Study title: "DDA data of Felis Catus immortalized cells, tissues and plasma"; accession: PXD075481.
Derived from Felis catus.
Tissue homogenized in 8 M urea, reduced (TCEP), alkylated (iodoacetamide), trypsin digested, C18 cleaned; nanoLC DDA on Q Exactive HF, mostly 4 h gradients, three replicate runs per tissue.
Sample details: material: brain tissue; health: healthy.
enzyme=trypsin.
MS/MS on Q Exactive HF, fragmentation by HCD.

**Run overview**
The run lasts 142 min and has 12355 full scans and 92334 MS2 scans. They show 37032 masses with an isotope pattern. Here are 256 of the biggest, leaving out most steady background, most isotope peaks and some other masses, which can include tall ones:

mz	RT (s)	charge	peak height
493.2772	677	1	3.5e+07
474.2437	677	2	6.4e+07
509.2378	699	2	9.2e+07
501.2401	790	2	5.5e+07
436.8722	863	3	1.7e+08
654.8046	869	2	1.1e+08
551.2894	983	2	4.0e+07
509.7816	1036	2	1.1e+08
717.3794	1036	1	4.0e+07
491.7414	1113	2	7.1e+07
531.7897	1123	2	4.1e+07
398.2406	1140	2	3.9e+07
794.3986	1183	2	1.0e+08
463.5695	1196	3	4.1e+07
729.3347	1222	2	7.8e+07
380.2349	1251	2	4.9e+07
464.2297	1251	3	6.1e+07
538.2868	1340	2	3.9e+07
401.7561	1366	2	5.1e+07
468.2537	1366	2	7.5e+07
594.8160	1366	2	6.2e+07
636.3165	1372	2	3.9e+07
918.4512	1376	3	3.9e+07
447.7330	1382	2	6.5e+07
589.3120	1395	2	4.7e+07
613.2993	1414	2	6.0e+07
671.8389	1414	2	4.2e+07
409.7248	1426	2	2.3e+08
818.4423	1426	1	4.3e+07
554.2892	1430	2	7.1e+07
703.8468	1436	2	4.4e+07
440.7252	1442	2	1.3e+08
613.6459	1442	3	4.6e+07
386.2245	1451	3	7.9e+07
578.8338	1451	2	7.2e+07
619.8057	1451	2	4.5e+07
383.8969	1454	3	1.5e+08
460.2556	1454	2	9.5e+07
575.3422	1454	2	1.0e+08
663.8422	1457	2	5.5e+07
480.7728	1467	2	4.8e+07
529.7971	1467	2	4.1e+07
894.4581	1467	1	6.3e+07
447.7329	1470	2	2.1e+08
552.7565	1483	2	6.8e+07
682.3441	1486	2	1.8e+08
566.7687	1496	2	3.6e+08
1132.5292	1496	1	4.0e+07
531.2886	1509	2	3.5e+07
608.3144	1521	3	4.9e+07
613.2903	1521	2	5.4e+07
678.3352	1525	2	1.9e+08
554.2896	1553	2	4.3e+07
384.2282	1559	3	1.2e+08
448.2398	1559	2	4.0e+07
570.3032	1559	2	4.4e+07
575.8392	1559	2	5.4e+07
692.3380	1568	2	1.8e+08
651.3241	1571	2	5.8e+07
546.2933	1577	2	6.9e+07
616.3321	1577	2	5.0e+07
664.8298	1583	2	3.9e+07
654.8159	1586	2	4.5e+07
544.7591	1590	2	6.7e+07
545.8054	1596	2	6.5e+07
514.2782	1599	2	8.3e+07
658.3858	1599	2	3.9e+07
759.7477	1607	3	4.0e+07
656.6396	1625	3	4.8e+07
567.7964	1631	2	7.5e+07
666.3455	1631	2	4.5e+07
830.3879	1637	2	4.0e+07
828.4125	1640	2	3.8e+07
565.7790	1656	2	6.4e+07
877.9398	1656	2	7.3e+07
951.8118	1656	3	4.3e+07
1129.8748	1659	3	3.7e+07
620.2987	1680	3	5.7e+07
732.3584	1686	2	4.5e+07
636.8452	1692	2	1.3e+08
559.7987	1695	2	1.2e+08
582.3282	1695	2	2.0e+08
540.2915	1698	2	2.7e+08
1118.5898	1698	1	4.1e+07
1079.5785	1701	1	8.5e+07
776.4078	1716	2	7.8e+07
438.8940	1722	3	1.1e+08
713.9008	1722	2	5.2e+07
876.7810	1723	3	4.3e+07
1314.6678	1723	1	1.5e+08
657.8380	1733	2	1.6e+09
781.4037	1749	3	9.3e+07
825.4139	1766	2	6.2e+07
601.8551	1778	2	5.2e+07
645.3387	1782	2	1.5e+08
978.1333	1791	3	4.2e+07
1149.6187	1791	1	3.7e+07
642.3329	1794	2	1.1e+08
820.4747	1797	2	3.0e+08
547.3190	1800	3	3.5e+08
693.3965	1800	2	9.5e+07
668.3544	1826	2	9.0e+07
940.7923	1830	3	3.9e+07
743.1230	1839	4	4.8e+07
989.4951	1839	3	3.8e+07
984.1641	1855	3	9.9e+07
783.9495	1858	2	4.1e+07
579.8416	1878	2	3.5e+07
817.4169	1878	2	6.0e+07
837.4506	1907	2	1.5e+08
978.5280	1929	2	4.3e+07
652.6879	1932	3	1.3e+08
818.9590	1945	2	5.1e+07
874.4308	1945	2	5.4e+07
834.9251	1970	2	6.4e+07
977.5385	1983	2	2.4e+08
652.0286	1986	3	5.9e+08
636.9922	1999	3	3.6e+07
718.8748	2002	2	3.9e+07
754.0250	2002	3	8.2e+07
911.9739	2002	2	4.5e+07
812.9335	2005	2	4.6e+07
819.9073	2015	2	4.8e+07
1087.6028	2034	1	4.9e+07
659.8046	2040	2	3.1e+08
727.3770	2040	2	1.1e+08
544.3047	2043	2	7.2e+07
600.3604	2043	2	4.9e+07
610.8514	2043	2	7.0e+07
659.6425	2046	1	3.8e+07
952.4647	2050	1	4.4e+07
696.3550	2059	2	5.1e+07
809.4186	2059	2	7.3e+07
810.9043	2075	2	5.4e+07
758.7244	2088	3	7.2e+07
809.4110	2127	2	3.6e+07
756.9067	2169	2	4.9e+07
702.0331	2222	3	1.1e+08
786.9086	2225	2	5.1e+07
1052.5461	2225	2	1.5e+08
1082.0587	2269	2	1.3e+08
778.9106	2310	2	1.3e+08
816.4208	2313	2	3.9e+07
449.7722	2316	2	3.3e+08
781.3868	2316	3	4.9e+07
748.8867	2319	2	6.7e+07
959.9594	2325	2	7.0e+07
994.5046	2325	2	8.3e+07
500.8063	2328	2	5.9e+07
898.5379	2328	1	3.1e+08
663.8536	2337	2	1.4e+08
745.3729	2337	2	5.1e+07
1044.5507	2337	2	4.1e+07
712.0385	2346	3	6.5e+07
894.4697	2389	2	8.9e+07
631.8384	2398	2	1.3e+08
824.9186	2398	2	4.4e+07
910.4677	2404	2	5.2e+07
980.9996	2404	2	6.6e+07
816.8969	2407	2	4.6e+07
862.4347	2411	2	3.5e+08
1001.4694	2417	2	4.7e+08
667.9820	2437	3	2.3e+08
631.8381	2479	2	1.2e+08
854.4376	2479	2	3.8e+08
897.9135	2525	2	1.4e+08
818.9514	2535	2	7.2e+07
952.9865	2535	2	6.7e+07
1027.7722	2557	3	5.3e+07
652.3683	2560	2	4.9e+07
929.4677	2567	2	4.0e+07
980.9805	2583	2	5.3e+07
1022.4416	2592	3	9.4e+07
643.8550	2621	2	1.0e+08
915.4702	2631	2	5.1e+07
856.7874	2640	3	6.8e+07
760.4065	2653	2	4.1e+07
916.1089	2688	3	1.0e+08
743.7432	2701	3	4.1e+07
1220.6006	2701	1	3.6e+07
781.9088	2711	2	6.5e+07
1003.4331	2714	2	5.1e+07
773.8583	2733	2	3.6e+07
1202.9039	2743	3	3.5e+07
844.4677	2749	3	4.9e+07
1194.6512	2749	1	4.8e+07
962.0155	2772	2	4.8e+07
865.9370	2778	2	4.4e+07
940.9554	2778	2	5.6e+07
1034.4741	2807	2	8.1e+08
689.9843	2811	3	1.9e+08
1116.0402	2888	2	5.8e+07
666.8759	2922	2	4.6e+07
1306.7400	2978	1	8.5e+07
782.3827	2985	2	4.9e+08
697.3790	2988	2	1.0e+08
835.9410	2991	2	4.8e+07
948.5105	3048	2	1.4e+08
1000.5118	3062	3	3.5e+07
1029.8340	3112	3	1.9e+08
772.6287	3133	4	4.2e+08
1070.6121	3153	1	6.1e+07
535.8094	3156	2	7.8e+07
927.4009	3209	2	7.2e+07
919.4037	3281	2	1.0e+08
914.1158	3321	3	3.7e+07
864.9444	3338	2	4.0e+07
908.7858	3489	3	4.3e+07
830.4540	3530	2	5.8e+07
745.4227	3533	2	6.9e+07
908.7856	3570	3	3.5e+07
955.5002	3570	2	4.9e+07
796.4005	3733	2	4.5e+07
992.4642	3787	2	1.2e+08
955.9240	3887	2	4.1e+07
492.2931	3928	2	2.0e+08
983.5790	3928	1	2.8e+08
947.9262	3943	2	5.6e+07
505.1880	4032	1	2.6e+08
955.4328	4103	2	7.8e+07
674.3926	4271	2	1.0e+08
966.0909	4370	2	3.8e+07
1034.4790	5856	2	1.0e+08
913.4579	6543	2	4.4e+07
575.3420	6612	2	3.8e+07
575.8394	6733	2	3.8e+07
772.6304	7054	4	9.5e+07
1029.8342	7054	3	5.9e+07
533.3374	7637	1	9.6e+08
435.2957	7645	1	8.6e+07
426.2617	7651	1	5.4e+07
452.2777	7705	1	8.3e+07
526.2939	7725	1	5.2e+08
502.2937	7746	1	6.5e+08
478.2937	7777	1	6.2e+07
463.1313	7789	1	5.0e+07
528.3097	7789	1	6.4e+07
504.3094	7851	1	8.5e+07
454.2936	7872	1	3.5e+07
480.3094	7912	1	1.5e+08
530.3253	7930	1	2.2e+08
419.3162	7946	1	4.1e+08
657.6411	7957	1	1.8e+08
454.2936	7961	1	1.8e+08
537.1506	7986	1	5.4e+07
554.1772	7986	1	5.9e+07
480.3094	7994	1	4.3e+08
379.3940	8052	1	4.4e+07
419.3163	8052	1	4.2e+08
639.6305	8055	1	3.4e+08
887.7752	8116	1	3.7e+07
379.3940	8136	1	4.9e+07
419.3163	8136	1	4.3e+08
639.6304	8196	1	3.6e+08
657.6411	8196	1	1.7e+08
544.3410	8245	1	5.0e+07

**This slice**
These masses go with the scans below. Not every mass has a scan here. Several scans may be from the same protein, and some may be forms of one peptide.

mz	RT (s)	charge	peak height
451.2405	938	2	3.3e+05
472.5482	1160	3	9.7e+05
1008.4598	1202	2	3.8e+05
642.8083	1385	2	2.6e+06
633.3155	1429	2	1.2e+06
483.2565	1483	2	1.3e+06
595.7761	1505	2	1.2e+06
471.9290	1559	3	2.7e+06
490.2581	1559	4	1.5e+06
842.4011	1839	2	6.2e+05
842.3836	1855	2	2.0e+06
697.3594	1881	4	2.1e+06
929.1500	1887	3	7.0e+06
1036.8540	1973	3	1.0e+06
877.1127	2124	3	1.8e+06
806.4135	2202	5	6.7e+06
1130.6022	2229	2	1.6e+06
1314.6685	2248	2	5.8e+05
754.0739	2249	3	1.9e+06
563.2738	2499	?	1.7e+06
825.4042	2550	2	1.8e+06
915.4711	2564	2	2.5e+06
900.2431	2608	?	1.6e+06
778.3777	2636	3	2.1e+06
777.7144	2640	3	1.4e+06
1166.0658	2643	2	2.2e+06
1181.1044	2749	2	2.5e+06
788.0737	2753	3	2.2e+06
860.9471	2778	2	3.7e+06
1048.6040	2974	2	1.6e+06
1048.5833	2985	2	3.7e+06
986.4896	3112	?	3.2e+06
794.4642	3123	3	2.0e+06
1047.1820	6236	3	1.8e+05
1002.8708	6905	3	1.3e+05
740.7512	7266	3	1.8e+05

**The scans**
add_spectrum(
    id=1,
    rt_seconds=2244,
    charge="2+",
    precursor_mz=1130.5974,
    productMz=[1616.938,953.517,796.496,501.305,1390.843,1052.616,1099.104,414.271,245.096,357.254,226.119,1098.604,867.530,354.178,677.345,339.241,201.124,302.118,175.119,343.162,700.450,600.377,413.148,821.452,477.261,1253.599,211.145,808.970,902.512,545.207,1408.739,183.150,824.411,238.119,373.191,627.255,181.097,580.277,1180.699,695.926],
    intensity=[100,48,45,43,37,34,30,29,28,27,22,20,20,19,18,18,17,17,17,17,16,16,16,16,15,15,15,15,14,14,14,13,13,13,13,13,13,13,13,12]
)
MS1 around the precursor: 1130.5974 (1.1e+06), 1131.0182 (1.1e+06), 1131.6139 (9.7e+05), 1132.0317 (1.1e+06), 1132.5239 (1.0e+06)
Best hit: DQGPM(ox)VPEPLKGQAPVVSGPLK
Probability: 99%
Fragment annotation:
ion	m/z
y3	357.254
y4	414.271
y5	501.305
y6	600.377
y8	796.496
y9	867.530
y11	1052.616
y12	1180.699
y14	1390.843
y14^2	695.926
y16	1616.938
y16^2	808.970
b5	545.207
y3-H2O	339.241
b6-CH4SO	580.277
b6-NH3	627.255
parent-CH4SO^2	1098.604
internal PL-CO	183.150
internal PL	211.145
internal PM(ox)	245.096
internal GPM(ox)	302.118
internal GQAP	354.178
parent-CH4SO^2 isotope	1099.104

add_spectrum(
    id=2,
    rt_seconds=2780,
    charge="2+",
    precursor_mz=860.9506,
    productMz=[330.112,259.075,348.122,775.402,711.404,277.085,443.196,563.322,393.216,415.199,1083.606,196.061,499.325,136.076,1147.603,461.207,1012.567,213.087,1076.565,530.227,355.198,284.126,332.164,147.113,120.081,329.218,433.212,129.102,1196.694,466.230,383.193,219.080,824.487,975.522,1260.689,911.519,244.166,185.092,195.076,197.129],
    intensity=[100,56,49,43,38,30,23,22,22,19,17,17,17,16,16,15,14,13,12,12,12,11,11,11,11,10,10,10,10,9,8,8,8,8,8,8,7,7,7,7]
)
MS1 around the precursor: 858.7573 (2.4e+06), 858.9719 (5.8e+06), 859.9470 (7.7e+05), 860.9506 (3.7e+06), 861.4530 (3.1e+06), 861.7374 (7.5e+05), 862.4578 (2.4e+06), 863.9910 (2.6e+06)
Best hit: EM(ox)ALLATSLPDGIM(ox)VK
Probability: 99%
Fragment annotation:
ion	m/z
y1	147.113
y3	393.216
y5	563.322
y7	775.402
y9	975.522
y10	1076.565
y11	1147.603
y12	1260.689
b2	277.085
b3	348.122
b4	461.207
y1-H2O	129.102
y3-CH4SO	329.218
y5-CH4SO	499.325
y7-CH4SO	711.404
y8-CH4SO	824.487
y9-CH4SO	911.519
y10-CH4SO	1012.567
y11-CH4SO	1083.606
y12-CH4SO	1196.694
b2-CH4SO	213.087
b2-H2O	259.075
b3-CH4SO	284.126
b3-H2O	330.112
b4-H2O	443.196
a4	433.212
internal M(ox)A	219.080
internal M(ox)AL	332.164
internal LPDG	383.193
internal PDGIM(ox)	530.227

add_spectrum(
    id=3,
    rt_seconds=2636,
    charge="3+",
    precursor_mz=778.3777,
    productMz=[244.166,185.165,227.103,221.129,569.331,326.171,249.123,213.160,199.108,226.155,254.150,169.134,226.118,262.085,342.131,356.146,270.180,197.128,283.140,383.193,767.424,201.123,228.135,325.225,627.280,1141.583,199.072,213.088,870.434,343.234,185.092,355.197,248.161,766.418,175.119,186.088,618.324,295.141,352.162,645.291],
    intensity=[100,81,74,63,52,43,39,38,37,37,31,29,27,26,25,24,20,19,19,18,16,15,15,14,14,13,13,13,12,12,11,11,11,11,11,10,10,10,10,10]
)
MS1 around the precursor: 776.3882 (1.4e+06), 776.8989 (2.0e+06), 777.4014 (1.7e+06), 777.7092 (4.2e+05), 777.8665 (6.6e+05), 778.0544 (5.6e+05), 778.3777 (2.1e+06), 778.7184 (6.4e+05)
Best hit: LVGPQSITC(cam)SESTTWDPEVPK selected as M+2
Probability: 80%
Other contenders: LVGPQ(deam)SITC(cam)SESTTWDPEVPK selected as M+1, probability 10%
Fragment annotation for the first candidate:
ion	m/z
y2	244.166
y3	343.234
y5	569.331
y7	870.434
b2	213.160
b3	270.180
y2-H2O	226.155
y3-H2O	325.225
a2	185.165
internal VGP	254.150
internal GPQ	283.140
internal PEV	326.171
internal DPE	342.131

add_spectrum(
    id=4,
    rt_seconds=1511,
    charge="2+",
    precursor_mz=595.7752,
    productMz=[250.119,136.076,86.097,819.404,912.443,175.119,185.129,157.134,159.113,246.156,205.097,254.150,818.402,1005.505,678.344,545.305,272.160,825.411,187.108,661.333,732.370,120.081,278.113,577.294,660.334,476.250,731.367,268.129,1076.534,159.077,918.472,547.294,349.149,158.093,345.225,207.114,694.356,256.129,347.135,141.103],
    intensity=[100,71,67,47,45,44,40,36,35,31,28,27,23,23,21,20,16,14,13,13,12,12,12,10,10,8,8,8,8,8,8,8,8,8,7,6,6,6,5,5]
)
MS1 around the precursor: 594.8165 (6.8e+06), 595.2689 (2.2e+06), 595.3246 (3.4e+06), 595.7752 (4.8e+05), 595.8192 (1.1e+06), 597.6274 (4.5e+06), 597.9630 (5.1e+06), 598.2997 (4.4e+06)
Best hit: FSHSVQNSER
Probability: 70%
Fragment annotation:
ion	m/z
y1	175.119
y6	732.370
y7	819.404
y1-NH3	158.093
a2	207.114
imm F	120.081
Likely also present: LASVSADAEVAR, 2+, precursor 594.82. Ions: b2 185.129, y2 246.156, b3 272.160, y3 345.225, y5 545.305, y6 660.334, y7 731.367, y8 818.402

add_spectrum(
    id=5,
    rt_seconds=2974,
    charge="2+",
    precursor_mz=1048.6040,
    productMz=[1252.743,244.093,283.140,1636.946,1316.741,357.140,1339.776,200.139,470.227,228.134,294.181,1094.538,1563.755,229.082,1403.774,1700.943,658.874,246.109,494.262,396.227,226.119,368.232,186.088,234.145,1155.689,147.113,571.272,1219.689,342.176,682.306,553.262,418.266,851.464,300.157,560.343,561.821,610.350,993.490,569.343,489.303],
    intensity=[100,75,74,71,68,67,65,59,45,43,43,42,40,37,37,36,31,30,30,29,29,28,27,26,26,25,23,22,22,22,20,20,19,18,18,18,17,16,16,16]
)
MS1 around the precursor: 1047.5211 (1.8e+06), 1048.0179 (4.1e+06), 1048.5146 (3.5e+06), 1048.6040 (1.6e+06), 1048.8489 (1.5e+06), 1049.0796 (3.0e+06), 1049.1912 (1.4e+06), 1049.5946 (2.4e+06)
Best hit: GPQLPTVSPPPPVM(ox)IPTVPR
Probability: 90%
Fragment annotation:
ion	m/z
y5	569.343
y10^2	561.821
y11	1219.689
y11^2	610.350
y12	1316.741
y12^2	658.874
y13	1403.774
y16	1700.943
b3	283.140
b4	396.227
y11-CH4SO	1155.689
y12-CH4SO	1252.743
y13-CH4SO	1339.776
y16-CH4SO	1636.946
a4	368.232
internal PPV	294.181
Likely also present: NINADEAAAM(ox)GAVYQAAALSK, 2+, precursor 1048.02. Ions: y1 147.113, b2 228.134, y2 234.145, b3 342.176, y4 418.266, y5 489.303, y6 560.343, y8 851.464

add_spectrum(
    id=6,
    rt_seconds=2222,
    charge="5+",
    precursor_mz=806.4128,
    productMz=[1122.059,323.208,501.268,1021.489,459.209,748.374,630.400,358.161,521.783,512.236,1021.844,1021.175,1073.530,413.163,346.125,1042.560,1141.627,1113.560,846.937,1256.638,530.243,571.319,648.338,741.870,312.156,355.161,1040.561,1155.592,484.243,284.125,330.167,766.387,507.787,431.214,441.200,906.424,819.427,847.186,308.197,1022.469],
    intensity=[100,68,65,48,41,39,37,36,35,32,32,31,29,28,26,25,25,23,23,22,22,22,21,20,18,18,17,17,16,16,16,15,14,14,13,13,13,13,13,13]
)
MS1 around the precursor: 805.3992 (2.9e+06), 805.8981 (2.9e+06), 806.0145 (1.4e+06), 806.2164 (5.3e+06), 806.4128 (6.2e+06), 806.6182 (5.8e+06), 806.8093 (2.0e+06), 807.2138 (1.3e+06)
Best hit: unassigned

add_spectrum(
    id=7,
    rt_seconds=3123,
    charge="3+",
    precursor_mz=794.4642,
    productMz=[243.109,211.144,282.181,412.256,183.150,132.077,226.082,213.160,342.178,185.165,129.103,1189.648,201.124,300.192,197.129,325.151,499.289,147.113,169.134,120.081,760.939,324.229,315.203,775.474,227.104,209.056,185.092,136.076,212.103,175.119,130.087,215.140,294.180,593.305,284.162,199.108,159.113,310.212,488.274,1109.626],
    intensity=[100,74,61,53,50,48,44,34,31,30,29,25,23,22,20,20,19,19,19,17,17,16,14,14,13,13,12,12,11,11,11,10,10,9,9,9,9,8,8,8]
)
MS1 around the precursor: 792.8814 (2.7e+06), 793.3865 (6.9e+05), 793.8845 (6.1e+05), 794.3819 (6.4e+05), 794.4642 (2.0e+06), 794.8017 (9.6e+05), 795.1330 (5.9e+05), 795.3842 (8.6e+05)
Best hit: NQVPIIPVPLKDQDLLVSPPAK
Probability: 90%
Fragment annotation:
ion	m/z
y1	147.113
y3	315.203
y4	412.256
y5	499.289
y14^2	760.939
b2	243.109
b3	342.178
y1-H2O	129.103
y1-NH3	130.087
y2-NH3	201.124
b2-NH3	226.082
b3-NH3	325.151
b21-NH3^2	1109.626
internal LVS-H2O	282.181
internal VSP	284.162
internal PVP	294.180
internal LVS	300.192
internal VPI	310.212
internal PII	324.229

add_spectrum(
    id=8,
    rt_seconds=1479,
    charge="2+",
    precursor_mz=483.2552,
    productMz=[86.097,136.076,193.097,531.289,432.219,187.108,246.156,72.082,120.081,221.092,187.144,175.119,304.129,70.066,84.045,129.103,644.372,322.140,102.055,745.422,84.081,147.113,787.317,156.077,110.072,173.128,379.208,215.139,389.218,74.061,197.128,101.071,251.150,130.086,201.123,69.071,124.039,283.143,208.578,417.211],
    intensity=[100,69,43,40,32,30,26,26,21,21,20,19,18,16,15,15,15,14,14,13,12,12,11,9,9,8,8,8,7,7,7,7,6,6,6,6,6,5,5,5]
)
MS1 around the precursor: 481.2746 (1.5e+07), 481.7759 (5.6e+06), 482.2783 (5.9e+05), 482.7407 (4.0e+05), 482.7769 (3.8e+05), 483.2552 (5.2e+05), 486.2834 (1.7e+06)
Best hit: GYTLVGEAR
Probability: 99%
Fragment annotation:
ion	m/z
y1	175.119
y2	246.156
y4	432.219
y5	531.289
y6	644.372
y7	745.422
b2	221.092
b3	322.140
b3-H2O	304.129
b4-H2O	417.211
a2	193.097
internal TL-CO	187.144
internal TL-H2O	197.128
internal TL	215.139
imm V	72.082
imm T	74.061
imm E-H2O	84.045
imm L/I	86.097
imm E	102.055
imm Y	136.076

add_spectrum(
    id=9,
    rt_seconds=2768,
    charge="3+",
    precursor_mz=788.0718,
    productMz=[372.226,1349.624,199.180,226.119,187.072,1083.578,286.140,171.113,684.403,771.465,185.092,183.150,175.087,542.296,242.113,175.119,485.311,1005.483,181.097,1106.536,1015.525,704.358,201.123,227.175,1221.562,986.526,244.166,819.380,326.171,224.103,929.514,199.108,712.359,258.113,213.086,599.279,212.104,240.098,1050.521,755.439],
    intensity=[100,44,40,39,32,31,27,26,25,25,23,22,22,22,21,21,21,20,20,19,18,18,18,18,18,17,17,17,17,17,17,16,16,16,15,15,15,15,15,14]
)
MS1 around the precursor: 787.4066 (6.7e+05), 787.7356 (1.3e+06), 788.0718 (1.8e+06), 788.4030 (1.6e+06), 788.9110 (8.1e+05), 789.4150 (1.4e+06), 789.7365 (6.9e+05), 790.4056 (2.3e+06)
Best hit: GAGPGPSLLDNAIDPGSSAAQLPQK selected as M+1
Probability: 85%
Fragment annotation:
ion	m/z
y3	372.226
y4	485.311
y6	684.403
y7	755.439
y9	929.514
y10	986.526
y11	1083.578
y11^2	542.296
b12	1050.521
internal GPG	212.104
internal GPS-H2O	224.103
internal AGP	226.119
internal GPS	242.113
internal IDP	326.171

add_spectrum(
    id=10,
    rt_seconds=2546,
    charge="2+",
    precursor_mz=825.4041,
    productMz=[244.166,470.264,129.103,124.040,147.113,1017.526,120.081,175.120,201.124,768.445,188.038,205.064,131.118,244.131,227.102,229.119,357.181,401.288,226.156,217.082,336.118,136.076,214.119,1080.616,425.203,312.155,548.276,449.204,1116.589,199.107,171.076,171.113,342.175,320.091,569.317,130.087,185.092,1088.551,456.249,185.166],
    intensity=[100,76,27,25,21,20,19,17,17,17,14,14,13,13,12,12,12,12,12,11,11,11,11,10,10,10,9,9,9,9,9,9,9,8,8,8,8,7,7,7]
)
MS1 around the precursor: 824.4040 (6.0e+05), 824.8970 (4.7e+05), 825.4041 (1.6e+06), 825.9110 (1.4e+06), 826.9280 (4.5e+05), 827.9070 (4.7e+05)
Best hit: GM(ox)N(deam)TLVGYDLVPEPK
Probability: 98%
Fragment annotation:
ion	m/z
y1	147.113
y2	244.166
y4	470.264
y9	1017.526
y10	1116.589
b2	205.064
b3	320.091
y1-H2O	129.103
y1-NH3	130.087
y2-H2O	226.156
internal PE-CO	199.107
internal DL-CO	201.124
internal N(deam)T	217.082
internal PE	227.102
internal DL	229.119
internal GYD	336.118
internal GYDL	449.204
imm Y	136.076

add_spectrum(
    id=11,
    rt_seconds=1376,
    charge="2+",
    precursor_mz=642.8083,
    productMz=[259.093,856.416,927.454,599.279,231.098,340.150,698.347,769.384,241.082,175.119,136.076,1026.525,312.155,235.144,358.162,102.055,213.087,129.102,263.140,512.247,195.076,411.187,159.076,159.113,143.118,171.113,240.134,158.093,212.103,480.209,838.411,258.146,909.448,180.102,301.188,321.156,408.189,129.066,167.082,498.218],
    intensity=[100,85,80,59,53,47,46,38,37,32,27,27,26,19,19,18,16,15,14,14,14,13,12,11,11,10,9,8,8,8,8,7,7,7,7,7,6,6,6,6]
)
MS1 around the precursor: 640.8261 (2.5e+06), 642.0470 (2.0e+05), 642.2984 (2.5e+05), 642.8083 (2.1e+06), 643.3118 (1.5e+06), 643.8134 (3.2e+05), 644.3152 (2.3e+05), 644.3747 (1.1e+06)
Best hit: EEVASAVSSSYR
Probability: 99%
Fragment annotation:
ion	m/z
y1	175.119
y4	512.247
y5	599.279
y6	698.347
y7	769.384
y8	856.416
y9	927.454
y10	1026.525
b2	259.093
b3	358.162
y1-NH3	158.093
y2-NH3	321.156
y3-NH3	408.189
y8-H2O	838.411
y9-H2O	909.448
b2-H2O	241.082
b3-H2O	340.150
b4-H2O	411.187
b5-H2O	498.218
a1	102.055
a2	231.098
internal VA-CO	143.118
internal AS	159.076
internal VA	171.113
internal VAS-H2O	240.134
internal VAS	258.146
imm Y	136.076

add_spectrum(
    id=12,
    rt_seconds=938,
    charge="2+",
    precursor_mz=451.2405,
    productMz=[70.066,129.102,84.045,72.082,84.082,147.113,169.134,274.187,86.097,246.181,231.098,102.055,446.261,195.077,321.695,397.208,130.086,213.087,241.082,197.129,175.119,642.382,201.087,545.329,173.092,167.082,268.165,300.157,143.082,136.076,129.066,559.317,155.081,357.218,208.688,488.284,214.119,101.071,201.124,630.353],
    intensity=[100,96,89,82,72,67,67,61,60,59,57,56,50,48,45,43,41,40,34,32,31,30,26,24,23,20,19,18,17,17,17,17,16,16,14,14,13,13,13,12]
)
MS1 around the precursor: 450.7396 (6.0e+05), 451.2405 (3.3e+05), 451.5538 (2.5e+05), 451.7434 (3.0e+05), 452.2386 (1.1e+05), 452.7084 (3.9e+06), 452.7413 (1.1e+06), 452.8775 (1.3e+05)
Best hit: EAAAAVDVR
Probability: 99%
Fragment annotation:
ion	m/z
y1	175.119
y2	274.187
y4	488.284
y5	559.317
y6	630.353
b2	201.087
a1	102.055
a2	173.092
internal AAA	214.119
imm V	72.082
imm E-H2O	84.045

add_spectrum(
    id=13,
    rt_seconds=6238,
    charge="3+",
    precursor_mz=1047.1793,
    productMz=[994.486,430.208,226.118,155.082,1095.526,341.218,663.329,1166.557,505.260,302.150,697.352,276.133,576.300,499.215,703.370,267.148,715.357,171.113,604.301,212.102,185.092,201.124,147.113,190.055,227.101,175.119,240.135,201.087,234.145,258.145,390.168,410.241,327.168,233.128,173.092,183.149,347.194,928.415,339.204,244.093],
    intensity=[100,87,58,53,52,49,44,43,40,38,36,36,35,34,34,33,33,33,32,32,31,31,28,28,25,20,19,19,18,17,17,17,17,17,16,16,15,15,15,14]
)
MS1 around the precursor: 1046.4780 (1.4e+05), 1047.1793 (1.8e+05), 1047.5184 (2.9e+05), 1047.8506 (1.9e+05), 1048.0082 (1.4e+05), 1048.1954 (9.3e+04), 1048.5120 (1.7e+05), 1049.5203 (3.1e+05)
Best hit: LGGSAESLIPGFQPTQGDAFATPSFSAGTAEK
Probability: 90%
Fragment annotation:
ion	m/z
y1	147.113
y3	347.194
y5	505.260
y6	576.300
y7	663.329
y10	994.486
y11	1095.526
y12	1166.557
b2	171.113
b8	715.357
y2-H2O	258.145
b8-H2O	697.352
internal GDA	244.093
internal PGF	302.150
internal QPT	327.168
internal PGFQ	430.208
internal PTQGD	499.215

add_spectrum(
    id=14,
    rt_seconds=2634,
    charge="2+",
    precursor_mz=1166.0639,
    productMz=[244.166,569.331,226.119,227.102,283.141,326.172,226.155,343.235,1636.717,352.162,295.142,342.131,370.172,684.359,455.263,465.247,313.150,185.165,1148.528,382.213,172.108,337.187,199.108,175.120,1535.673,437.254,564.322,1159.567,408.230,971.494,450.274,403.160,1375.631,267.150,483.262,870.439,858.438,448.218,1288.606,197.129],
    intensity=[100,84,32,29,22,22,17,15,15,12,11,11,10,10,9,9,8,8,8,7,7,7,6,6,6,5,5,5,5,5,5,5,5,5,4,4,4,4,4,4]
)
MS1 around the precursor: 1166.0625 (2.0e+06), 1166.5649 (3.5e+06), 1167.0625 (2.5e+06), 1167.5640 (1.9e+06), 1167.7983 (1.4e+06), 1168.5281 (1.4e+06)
Best hit: LVGPQSITC(cam)SESTTWDPEVPK
Probability: 99%
Fragment annotation:
ion	m/z
y2	244.166
y3	343.235
y5	569.331
y6	684.359
y7	870.439
y8	971.494
y10	1159.567
y11	1288.606
y12	1375.631
y13	1535.673
y14	1636.717
y2-H2O	226.155
b6-H2O	564.322
a2	185.165
internal VP	197.129
internal PE-CO	199.108
internal PQ	226.119
internal PE	227.102
internal GPQ	283.141
internal PQS-H2O	295.142
internal PQS	313.150
internal PEV	326.172
internal DPE	342.131
internal GPQS	370.172
internal TWD	403.160

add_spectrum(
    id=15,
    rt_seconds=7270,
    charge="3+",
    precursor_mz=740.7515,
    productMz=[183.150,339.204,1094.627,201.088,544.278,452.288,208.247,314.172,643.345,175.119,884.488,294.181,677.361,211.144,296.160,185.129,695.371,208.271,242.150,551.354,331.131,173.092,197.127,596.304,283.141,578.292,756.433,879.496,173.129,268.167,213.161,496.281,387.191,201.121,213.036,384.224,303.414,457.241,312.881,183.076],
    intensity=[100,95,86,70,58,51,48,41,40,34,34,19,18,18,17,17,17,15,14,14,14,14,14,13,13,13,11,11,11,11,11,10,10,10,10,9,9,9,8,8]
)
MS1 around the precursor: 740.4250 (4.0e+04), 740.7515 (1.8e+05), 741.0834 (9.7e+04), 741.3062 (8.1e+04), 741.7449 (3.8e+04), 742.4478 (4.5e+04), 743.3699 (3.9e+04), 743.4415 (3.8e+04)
Best hit: no reliable match

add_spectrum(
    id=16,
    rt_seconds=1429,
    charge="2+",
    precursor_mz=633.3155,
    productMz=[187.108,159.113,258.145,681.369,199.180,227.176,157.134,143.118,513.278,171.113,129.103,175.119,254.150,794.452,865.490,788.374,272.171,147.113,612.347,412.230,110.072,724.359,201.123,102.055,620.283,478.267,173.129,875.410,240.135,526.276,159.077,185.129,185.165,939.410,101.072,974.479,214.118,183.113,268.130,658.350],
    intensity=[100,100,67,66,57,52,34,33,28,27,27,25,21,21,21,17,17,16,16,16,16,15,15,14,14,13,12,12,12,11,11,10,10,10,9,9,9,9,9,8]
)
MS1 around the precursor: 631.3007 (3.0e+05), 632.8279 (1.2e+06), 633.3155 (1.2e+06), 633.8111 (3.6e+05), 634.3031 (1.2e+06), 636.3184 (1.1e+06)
Best hit: AVGQSVGGAFSSAK
Probability: 60%
Other contenders: VTGADVPM(ox)PYAK selected as M+1, probability 15%
Fragment annotation for the first candidate:
ion	m/z
y1	147.113
y8	724.359
b2	171.113
y1-H2O	129.103
y2-NH3	201.123
a2	143.118
imm Q	101.072

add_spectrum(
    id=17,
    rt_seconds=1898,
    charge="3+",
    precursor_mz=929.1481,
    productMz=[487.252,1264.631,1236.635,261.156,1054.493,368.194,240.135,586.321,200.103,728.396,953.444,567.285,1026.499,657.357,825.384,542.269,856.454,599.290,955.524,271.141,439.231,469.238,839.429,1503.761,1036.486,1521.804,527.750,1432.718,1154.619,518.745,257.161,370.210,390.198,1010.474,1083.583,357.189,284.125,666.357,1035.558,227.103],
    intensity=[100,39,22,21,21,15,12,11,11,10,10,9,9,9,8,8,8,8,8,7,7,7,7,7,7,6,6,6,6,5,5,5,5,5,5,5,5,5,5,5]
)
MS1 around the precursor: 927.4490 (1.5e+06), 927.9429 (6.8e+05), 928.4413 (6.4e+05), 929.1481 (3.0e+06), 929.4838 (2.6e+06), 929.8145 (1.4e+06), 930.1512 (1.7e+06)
Best hit: RAEGQGPEQTPLPAAQAQVQAAVPEGGK
Probability: 99%
Fragment annotation:
ion	m/z
y3	261.156
y4	390.198
y5	487.252
y6	586.321
y7	657.357
y8	728.396
y9	856.454
y10	955.524
y11	1083.583
y12	1154.619
y16	1521.804
b3	357.189
b5	542.269
b6	599.290
b8	825.384
b9	953.444
b10	1054.493
b10^2	527.750
b12	1264.631
b14	1432.718
b15	1503.761
y5-H2O	469.238
y9-NH3	839.429
b10-H2O	1036.486
b10-H2O^2	518.745
a10	1026.499
a12	1236.635
internal AQ	200.103
internal PE	227.103
internal PAA	240.135
internal AAQ	271.141
internal GPE	284.125
internal PAAQ	368.194
internal VQAA	370.210
internal PAAQA	439.231
internal PAAQAQ	567.285

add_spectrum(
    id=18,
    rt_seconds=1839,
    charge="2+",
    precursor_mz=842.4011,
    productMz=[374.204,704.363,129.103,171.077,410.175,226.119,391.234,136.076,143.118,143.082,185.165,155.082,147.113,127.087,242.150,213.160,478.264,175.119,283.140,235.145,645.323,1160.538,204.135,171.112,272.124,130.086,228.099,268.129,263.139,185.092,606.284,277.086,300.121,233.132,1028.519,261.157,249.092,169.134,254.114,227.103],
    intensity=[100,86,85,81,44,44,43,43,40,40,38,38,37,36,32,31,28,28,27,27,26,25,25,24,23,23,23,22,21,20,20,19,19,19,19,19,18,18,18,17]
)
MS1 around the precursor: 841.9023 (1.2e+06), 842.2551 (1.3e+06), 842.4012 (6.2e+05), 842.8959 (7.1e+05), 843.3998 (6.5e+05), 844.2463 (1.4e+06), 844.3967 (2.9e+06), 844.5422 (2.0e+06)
Best hit: GISC(cam)M(ox)NTTVPESPFK
Probability: 90%
Fragment annotation:
ion	m/z
y1	147.113
y3	391.234
y4	478.264
y6	704.363
b2	171.112
y1-H2O	129.103
y1-NH3	130.086
y3-NH3	374.204
a2	143.118

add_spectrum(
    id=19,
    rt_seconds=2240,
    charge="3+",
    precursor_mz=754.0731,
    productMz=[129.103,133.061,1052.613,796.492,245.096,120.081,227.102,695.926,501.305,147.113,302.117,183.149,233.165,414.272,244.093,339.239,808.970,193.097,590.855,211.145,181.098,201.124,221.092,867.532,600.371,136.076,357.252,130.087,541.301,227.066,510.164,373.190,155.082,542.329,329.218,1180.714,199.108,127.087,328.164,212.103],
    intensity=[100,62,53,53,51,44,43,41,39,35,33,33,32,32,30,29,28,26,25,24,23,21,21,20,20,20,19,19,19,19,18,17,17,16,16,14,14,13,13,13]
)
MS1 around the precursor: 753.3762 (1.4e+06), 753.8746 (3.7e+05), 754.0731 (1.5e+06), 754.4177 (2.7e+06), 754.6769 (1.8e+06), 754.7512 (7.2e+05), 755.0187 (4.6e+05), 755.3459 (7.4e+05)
The same neutral mass as scan 1, in a different charge state and at about the same time. Recurring here: scan 1's y5, y6, y8, y9, y11, y12, y14^2 and y16^2.
Best hit: DQGPM(ox)VPEPLKGQAPVVSGPLK
Probability: 99%
Fragment annotation:
ion	m/z
y1	147.113
y3	357.252
y4	414.272
y5	501.305
y6	600.371
y8	796.492
y9	867.532
y11	1052.613
y12	1180.714
y12^2	590.855
y14^2	695.926
y16^2	808.970
b2	244.093
y1-H2O	129.103
y1-NH3	130.087
y3-H2O	339.239
b2-NH3	227.066
internal GPM(ox)	302.117

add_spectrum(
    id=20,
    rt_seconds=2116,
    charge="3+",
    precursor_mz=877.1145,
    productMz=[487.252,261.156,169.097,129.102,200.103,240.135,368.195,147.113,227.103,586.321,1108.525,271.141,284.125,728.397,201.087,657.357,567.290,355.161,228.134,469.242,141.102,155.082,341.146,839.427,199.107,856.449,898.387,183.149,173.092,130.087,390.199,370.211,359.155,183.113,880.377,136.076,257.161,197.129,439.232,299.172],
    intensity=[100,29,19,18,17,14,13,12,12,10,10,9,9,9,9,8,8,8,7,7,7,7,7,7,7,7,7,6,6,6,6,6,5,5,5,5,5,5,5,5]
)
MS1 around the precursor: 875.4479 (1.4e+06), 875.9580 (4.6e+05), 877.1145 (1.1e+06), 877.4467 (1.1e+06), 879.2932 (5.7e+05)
Compared with scan 17, the neutral mass is about 156.10 Da lighter. The peaks in common include scan 17's y3, y4, y5, y6, y7, y8 and y9. Moved by the same mass: scan 17's b3 to 201.087 (b2 here), b10 to 898.387 (b9 here), b12 to 1108.525 (b11 here).
Best hit: AEGQGPEQTPLPAAQAQVQAAVPEGGK
Probability: 90%
Fragment annotation:
ion	m/z
y1	147.113
y3	261.156
y4	390.199
y5	487.252
y6	586.321
y7	657.357
y8	728.397
y9	856.449
b2	201.087
b9	898.387
b11	1108.525
y1-H2O	129.102
y1-NH3	130.087
y5-H2O	469.242
y9-NH3	839.427
b9-H2O	880.377
a2	173.092
internal PA-CO	141.102
internal GP	155.082
internal PA	169.097
internal VP	197.129
internal TP	199.107
internal AQ	200.103
internal PE	227.103
internal QV	228.134
internal PAA	240.135
internal AAQ	271.141
internal GPE	284.125
internal AQV	299.172
internal PEGG	341.146
internal PEQ	355.161
internal EQT	359.155
internal PAAQ	368.195
internal VQAA	370.211
internal PAAQA	439.232
internal PAAQAQ	567.290

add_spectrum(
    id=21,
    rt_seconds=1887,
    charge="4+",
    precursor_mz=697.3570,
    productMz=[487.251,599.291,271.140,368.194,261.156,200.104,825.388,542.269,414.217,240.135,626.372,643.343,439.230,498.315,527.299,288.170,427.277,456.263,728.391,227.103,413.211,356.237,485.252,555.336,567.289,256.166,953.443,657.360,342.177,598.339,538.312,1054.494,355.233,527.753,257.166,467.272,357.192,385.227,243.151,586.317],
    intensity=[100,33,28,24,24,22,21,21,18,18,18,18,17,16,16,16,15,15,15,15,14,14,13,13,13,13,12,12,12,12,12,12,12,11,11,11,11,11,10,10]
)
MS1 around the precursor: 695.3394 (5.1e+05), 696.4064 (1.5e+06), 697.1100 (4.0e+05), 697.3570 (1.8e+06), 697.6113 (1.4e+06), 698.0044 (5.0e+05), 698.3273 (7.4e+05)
Best hit: RAEGQGPEQTPLPAAQAQVQAAVPEGGK selected as M+1
Probability: 40%
Other contenders: RAEGQGPEQTPLPAAQAQ(deam)VQAAVPEGGK, probability 15%; RAEGQGPEQTPLPAAQ(deam)AQVQAAVPEGGK, probability 15%; RAEGQGPEQTPLPAAQAQVQ(deam)AAVPEGGK, probability 15%
Fragment annotation for the first candidate:
ion	m/z
y3	261.156
y5	487.251
y6	586.317
y7	657.360
y8	728.391
b3	357.192
b4	414.217
b5	542.269
b6	599.291
b8	825.388
b9	953.443
b10	1054.494
b10^2	527.753
internal AQ	200.104
internal PE	227.103
internal PAA	240.135
internal AAQ	271.140
internal AAQA	342.177
internal PAAQ	368.194
internal PAAQA	439.230
internal PAAQAQ	567.289

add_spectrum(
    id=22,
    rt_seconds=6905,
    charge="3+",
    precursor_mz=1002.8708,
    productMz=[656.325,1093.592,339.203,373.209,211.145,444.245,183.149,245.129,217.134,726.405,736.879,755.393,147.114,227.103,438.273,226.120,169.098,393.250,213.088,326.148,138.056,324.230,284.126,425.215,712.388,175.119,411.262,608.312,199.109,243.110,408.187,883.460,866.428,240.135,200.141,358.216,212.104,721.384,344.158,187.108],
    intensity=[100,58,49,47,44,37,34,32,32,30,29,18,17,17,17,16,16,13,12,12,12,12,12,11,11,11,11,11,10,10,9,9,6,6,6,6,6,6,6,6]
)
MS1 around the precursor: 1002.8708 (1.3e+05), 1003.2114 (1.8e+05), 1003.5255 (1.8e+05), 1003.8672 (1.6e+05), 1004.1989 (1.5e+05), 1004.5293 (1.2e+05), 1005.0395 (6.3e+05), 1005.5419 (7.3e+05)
Best hit: GGQTVDSSLPLLSVSDPFIPLQVPDAPEK
Probability: 90%
Fragment annotation:
ion	m/z
y1	147.114
y3	373.209
y3^2	187.108
y4	444.245
y6	656.325
y7	755.393
y8	883.460
y10	1093.592
b3	243.110
b4	344.158
y8-NH3	866.428
b4-H2O	326.148
b5-H2O	425.215
internal AP	169.098
internal LP-CO	183.149
internal PE-CO	199.109
internal LP	211.145
internal DP	213.088
internal PF-CO	217.134
internal PE	227.103
internal PF	245.129
internal PDA	284.126
internal LPL	324.230
internal PLQ	339.203
internal PFI	358.216
internal SLPL	411.262
internal PLQV	438.273

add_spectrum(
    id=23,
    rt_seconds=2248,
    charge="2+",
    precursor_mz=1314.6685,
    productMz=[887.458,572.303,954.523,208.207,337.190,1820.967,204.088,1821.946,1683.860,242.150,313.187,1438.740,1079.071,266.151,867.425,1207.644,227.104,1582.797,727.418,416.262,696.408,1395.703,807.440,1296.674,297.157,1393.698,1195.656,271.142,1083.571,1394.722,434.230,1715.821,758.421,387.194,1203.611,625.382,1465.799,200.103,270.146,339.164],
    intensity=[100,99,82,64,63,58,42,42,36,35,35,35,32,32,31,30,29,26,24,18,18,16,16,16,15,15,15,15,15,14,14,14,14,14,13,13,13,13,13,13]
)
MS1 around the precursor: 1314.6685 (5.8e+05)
Best hit: NM(ox)TVEQLLTGSPTSPTVEPEKPTR
Probability: 60%
Fragment annotation:
ion	m/z
y6	727.418
y13	1438.740
y15	1582.797
y16	1683.860

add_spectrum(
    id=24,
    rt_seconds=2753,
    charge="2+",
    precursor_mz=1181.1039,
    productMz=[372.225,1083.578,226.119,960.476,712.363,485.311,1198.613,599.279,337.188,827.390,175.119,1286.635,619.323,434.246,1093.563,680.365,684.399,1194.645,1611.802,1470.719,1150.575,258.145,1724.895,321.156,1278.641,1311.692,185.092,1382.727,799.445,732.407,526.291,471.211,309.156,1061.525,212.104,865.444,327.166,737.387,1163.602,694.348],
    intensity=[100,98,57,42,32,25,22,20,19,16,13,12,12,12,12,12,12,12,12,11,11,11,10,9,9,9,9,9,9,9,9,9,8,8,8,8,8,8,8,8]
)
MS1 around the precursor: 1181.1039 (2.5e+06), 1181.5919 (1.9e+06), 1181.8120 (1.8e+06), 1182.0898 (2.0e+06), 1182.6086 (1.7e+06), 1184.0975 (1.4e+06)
Best hit: GAGPGPSLLDNAIDPGSSAAQLPQK
Probability: 90%
Fragment annotation:
ion	m/z
y3	372.225
y4	485.311
y6	684.399
y11	1083.578
y12	1198.613
y13	1311.692
y14	1382.727
y16	1611.802
y17	1724.895
b10	865.444
b13	1163.602
b14	1278.641
y2-NH3	258.145
b8-H2O	619.323
b9-H2O	732.407
internal PS	185.092
internal GPG	212.104
internal PQ	226.119
internal GPGP	309.156
internal PSLLD	526.291

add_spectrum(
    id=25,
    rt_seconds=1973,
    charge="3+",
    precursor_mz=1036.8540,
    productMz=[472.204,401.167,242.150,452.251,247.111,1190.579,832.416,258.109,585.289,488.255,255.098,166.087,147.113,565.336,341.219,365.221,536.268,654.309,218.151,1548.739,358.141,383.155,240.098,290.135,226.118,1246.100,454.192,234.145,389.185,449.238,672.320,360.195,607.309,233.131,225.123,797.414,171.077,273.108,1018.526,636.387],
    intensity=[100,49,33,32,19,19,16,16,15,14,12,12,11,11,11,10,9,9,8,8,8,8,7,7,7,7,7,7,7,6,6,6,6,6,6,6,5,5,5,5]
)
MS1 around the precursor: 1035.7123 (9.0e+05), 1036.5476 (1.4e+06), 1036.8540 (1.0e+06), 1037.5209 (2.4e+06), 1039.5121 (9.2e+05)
Best hit: IQVM(ox)IQPSEDIVRPENGPEQPQASGSASK
Probability: 90%
Fragment annotation:
ion	m/z
y1	147.113
y2	234.145
y5	449.238
y5^2	225.123
y6	536.268
y7	607.309
y9	832.416
y23^2	1190.579
b2	242.150
b3	341.219
b4	488.255
y24-NH3^2	1246.100
internal VM(ox)I	360.195
internal M(ox)IQ	389.185

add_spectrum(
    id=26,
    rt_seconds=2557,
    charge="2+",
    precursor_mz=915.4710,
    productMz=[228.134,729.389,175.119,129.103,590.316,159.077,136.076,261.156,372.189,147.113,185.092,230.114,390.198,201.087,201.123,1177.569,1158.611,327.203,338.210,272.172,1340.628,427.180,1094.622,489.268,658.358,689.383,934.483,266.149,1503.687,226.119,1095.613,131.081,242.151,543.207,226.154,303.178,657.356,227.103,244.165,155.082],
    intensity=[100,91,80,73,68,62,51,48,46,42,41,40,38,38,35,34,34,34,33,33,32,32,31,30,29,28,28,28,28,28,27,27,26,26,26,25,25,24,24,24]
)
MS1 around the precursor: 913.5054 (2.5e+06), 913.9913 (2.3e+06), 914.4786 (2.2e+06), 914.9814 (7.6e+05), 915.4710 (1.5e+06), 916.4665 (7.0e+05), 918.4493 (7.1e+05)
Best hit: SAAENDALQQLVTVENK
Probability: 99%
Fragment annotation:
ion	m/z
y1	147.113
y2	261.156
y3	390.198
y4	489.268
y5	590.316
y6	689.383
b2	159.077
b3	230.114
y1-H2O	129.103
y3-H2O	372.189
a2	131.081

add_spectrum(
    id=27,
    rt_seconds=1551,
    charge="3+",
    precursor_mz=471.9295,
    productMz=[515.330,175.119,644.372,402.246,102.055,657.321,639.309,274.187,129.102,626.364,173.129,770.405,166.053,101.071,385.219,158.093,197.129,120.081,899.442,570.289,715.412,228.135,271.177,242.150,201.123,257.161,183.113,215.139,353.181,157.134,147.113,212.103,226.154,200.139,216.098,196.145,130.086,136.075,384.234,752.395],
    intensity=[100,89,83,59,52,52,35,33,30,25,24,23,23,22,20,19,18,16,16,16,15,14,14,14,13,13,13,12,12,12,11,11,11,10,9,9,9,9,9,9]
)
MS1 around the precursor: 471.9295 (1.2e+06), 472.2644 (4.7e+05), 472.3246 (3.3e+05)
Best hit: KPNTESLELQVR
Probability: 99%
Fragment annotation:
ion	m/z
y1	175.119
y2	274.187
y3	402.246
y4	515.330
y5	644.372
b2	226.154
b5	570.289
b6	657.321
b7	770.405
b8	899.442
y1-NH3	158.093
y2-NH3	257.161
y3-H2O	384.234
y3-NH3	385.219
y5-H2O	626.364
b6-H2O	639.309
b7-H2O	752.395
internal SL-CO	173.129
internal SL-H2O	183.113
internal QV-CO	200.139
internal SL	201.123
internal PN	212.103
internal NT	216.098
internal QV	228.135
internal LQ	242.150
imm Q	101.071
imm E	102.055

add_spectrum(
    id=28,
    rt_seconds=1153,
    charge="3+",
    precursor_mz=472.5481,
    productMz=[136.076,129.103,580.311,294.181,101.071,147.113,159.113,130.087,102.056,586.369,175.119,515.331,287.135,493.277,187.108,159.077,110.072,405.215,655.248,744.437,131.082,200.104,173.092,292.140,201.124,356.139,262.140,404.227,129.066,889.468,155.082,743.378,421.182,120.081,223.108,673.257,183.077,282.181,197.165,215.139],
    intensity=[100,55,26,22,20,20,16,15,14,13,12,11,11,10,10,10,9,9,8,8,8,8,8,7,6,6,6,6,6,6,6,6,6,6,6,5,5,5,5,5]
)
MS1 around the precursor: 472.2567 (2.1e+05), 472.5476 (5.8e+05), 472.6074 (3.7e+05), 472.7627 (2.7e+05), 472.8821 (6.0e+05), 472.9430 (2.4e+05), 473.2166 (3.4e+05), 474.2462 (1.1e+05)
Best hit: M(ox)AHETSYSAQFK
Probability: 99%
Fragment annotation:
ion	m/z
y1	147.113
y2	294.181
y4	493.277
y5	580.311
y6	743.378
b3	356.139
b6	673.257
y1-H2O	129.103
y1-NH3	130.087
y3-H2O	404.227
y3-NH3	405.215
b2-CH4SO	155.082
b3-CH4SO	292.140
b4-CH4SO	421.182
b6-H2O	655.248
internal SA-CO	131.082
internal SA	159.077
internal AQ	200.104
internal SAQ	287.135
imm Q	101.071
imm E	102.056
imm H	110.072
imm F	120.081
imm Y	136.076

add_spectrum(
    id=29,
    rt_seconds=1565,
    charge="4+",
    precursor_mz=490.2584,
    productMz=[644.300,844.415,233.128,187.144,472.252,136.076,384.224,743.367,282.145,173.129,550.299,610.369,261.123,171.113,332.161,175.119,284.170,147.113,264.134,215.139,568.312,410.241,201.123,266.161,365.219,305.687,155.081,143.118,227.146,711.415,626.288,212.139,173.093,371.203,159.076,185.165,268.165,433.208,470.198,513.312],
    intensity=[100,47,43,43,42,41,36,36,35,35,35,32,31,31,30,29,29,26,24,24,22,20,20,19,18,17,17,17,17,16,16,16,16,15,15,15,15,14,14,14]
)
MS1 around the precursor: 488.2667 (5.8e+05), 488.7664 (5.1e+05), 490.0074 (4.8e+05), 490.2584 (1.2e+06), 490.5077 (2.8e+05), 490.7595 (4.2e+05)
Best hit: GTKPPSPYATLTVGDTSHK selected as M+1
Probability: 99%
Fragment annotation:
ion	m/z
y1	147.113
y2	284.170
y3	371.203
y4	472.252
y6	644.300
y7	743.367
y8	844.415
y8^3	282.145
b2	159.076
b4	384.224
b6	568.312
y2-H2O	266.161
y6-H2O	626.288
b6-H2O	550.299
internal AT-H2O	155.081
internal AT	173.093
internal TV-CO	173.129
internal TL-CO	187.144
internal TV	201.123
internal TL	215.139
internal PY-CO	233.128
internal PY	261.123
internal PYA	332.161
internal KPPS	410.241
internal PYAT	433.208
imm Y	136.076

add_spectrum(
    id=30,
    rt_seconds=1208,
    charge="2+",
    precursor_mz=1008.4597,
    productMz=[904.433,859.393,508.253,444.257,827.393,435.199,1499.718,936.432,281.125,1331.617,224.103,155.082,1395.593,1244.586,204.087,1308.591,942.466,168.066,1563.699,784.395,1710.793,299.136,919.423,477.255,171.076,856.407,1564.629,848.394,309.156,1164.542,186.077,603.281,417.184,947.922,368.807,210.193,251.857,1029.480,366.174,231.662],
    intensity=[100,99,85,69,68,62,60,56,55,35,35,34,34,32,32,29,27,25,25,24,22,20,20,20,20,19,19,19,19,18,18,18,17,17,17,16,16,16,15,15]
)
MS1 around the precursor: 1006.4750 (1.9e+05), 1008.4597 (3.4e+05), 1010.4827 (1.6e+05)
Best hit: SGPGPGPASGSASSAGPADSVM(ox)R
Probability: 90%
Fragment annotation:
ion	m/z
y4	508.253
y8	848.394
y9	919.423
y12	1164.542
y14	1308.591
y15	1395.593
y17	1563.699
y19^2	859.393
y21^2	936.432
b4	299.136
y4-CH4SO	444.257
y8-CH4SO	784.395
y10-CH4SO	942.466
y14-CH4SO	1244.586
y15-CH4SO	1331.617
y17-CH4SO	1499.718
y19-CH4SO^2	827.393
y21-CH4SO^2	904.433
b3-H2O	224.103
b4-H2O	281.125
b6-H2O	435.199
b8-H2O	603.281
internal GP	155.082
internal GPGP	309.156

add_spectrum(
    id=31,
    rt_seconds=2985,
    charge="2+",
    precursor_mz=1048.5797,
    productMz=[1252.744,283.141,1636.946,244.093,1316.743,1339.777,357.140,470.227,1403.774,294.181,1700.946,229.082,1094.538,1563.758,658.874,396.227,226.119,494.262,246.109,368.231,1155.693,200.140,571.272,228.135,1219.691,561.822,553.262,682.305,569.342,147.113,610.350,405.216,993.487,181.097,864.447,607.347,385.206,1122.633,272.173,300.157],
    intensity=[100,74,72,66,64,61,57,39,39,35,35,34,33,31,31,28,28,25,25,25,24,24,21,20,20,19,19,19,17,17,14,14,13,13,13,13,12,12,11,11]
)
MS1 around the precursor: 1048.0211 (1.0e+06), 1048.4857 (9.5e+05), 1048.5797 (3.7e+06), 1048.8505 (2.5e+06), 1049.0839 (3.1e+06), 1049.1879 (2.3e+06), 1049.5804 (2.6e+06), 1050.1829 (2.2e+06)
The same precursor as scan 5 and at about the same time. Recurring here: scan 5's y5, y10^2, y11, y11^2, y12, y12^2, y13 and y16.
Best hit: GPQLPTVSPPPPVM(ox)IPTVPR
Probability: 90%
Fragment annotation:
ion	m/z
y2	272.173
y5	569.342
y10	1122.633
y10^2	561.822
y11	1219.691
y11^2	610.350
y12	1316.743
y12^2	658.874
y13	1403.774
y16	1700.946
b3	283.141
b4	396.227
y11-CH4SO	1155.693
y12-CH4SO	1252.744
y13-CH4SO	1339.777
y16-CH4SO	1636.946
a4	368.231
internal PPV	294.181
internal PTVS	385.206

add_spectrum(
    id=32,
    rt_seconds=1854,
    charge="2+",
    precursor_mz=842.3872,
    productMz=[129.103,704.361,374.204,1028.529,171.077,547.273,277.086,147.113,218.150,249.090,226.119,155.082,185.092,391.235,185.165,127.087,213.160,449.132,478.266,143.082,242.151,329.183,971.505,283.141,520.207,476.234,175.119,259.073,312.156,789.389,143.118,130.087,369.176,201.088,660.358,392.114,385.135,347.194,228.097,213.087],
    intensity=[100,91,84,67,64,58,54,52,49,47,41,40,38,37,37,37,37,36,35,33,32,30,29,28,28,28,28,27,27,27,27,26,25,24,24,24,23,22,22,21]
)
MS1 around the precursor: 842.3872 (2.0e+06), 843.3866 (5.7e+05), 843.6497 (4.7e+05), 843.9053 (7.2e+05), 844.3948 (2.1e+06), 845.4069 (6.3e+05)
Same precursor as scan 18 and at about the same time. The peaks in common include scan 18's y1, y3, y4 and y6.
Best hit: GISC(cam)M(ox)NTTVPESPFK
Probability: 90%
Fragment annotation:
ion	m/z
y1	147.113
y3	391.235
y4	478.266
y6	704.361
y1-H2O	129.103
y1-NH3	130.087
y3-NH3	374.204
a2	143.118

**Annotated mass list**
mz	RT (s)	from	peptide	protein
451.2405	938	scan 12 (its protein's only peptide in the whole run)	EAAAAVDVR	DIP2C (rests on one peptide)
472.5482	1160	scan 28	M(ox)AHETSYSAQFK	MAP6
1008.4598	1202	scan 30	SGPGPGPASGSASSAGPADSVM(ox)R	MAP6
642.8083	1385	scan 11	EEVASAVSSSYR	MAP6
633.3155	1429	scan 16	AVGQSVGGAFSSAK (uncertain)	AVL9, if the peptide is right
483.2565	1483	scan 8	GYTLVGEAR	Sushi domain-containing protein (A0ABI7W889)
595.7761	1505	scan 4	FSHSVQNSER (uncertain)	AVL9, if the peptide is right
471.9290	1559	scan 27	KPNTESLELQVR	ESYT1
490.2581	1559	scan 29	GTKPPSPYATLTVGDTSHK selected as M+1	ESYT1
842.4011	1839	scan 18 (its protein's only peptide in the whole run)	GISC(cam)M(ox)NTTVPESPFK	PPA1 (rests on one peptide)
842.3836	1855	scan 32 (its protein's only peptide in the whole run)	GISC(cam)M(ox)NTTVPESPFK	PPA1 (rests on one peptide)
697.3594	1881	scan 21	RAEGQGPEQTPLPAAQAQVQAAVPEGGK selected as M+1 (uncertain)	MAP6
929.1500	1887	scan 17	RAEGQGPEQTPLPAAQAQVQAAVPEGGK	MAP6
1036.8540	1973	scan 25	IQVM(ox)IQPSEDIVRPENGPEQPQASGSASK	SLC6A1
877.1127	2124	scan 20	AEGQGPEQTPLPAAQAQVQAAVPEGGK	MAP6
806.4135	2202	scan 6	unassigned	-
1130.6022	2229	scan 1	DQGPM(ox)VPEPLKGQAPVVSGPLK	MAP6
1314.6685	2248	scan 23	NM(ox)TVEQLLTGSPTSPTVEPEKPTR (uncertain)	UBE2O, if the peptide is right
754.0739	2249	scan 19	DQGPM(ox)VPEPLKGQAPVVSGPLK	MAP6
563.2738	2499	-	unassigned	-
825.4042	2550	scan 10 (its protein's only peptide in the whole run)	GM(ox)N(deam)TLVGYDLVPEPK	COX5A (rests on one peptide)
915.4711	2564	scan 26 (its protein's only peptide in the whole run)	SAAENDALQQLVTVENK	SFTPD (rests on one peptide)
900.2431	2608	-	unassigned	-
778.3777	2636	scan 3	LVGPQSITC(cam)SESTTWDPEVPK selected as M+2 (uncertain)	Sushi domain-containing protein (A0ABI7W889)
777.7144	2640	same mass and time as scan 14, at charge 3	LVGPQSITC(cam)SESTTWDPEVPK	Sushi domain-containing protein (A0ABI7W889)
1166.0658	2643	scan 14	LVGPQSITC(cam)SESTTWDPEVPK	Sushi domain-containing protein (A0ABI7W889)
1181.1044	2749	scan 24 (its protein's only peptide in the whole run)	GAGPGPSLLDNAIDPGSSAAQLPQK	SDC3 (rests on one peptide)
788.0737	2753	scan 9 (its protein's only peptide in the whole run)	GAGPGPSLLDNAIDPGSSAAQLPQK selected as M+1	SDC3 (rests on one peptide)
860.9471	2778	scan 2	EM(ox)ALLATSLPDGIM(ox)VK	UBE2O
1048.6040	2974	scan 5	GPQLPTVSPPPPVM(ox)IPTVPR	MAP6
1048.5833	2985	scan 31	GPQLPTVSPPPPVM(ox)IPTVPR	MAP6
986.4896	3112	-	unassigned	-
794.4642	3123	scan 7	NQVPIIPVPLKDQDLLVSPPAK	MAP6
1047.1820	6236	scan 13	LGGSAESLIPGFQPTQGDAFATPSFSAGTAEK	AAK1
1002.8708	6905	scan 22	GGQTVDSSLPLLSVSDPFIPLQVPDAPEK	AAK1
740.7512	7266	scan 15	unassigned	-

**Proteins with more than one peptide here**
- Scans 1, 5, 7, 11, 17, 19, 20, 21, 28, 30 and 31: 8 peptides of Microtubule associated protein 6 (MAP6, A0ABI7ZTN6). These scans cover residues 102-124, 252-279, 293-304, 332-343, 486-507, 705-726 and 743-762 of its 770 residues.
- Scans 3, 8 and 14: 2 peptides of Sushi domain-containing protein (A0ABI7W889). These scans cover residues 62-70 and 122-142 of its 202 residues.
- Scans 13 and 22: 2 peptides of AP2-associated protein kinase 1 (AAK1, A0ABI7ZE85). These scans cover residues 738-769 and 772-800 of its 1316 residues.
- Scans 27 and 29: 2 peptides of Extended synaptotagmin 1 (ESYT1, A0ABI7ZPZ3). These scans cover residues 815-833 and 855-866 of its 1100 residues.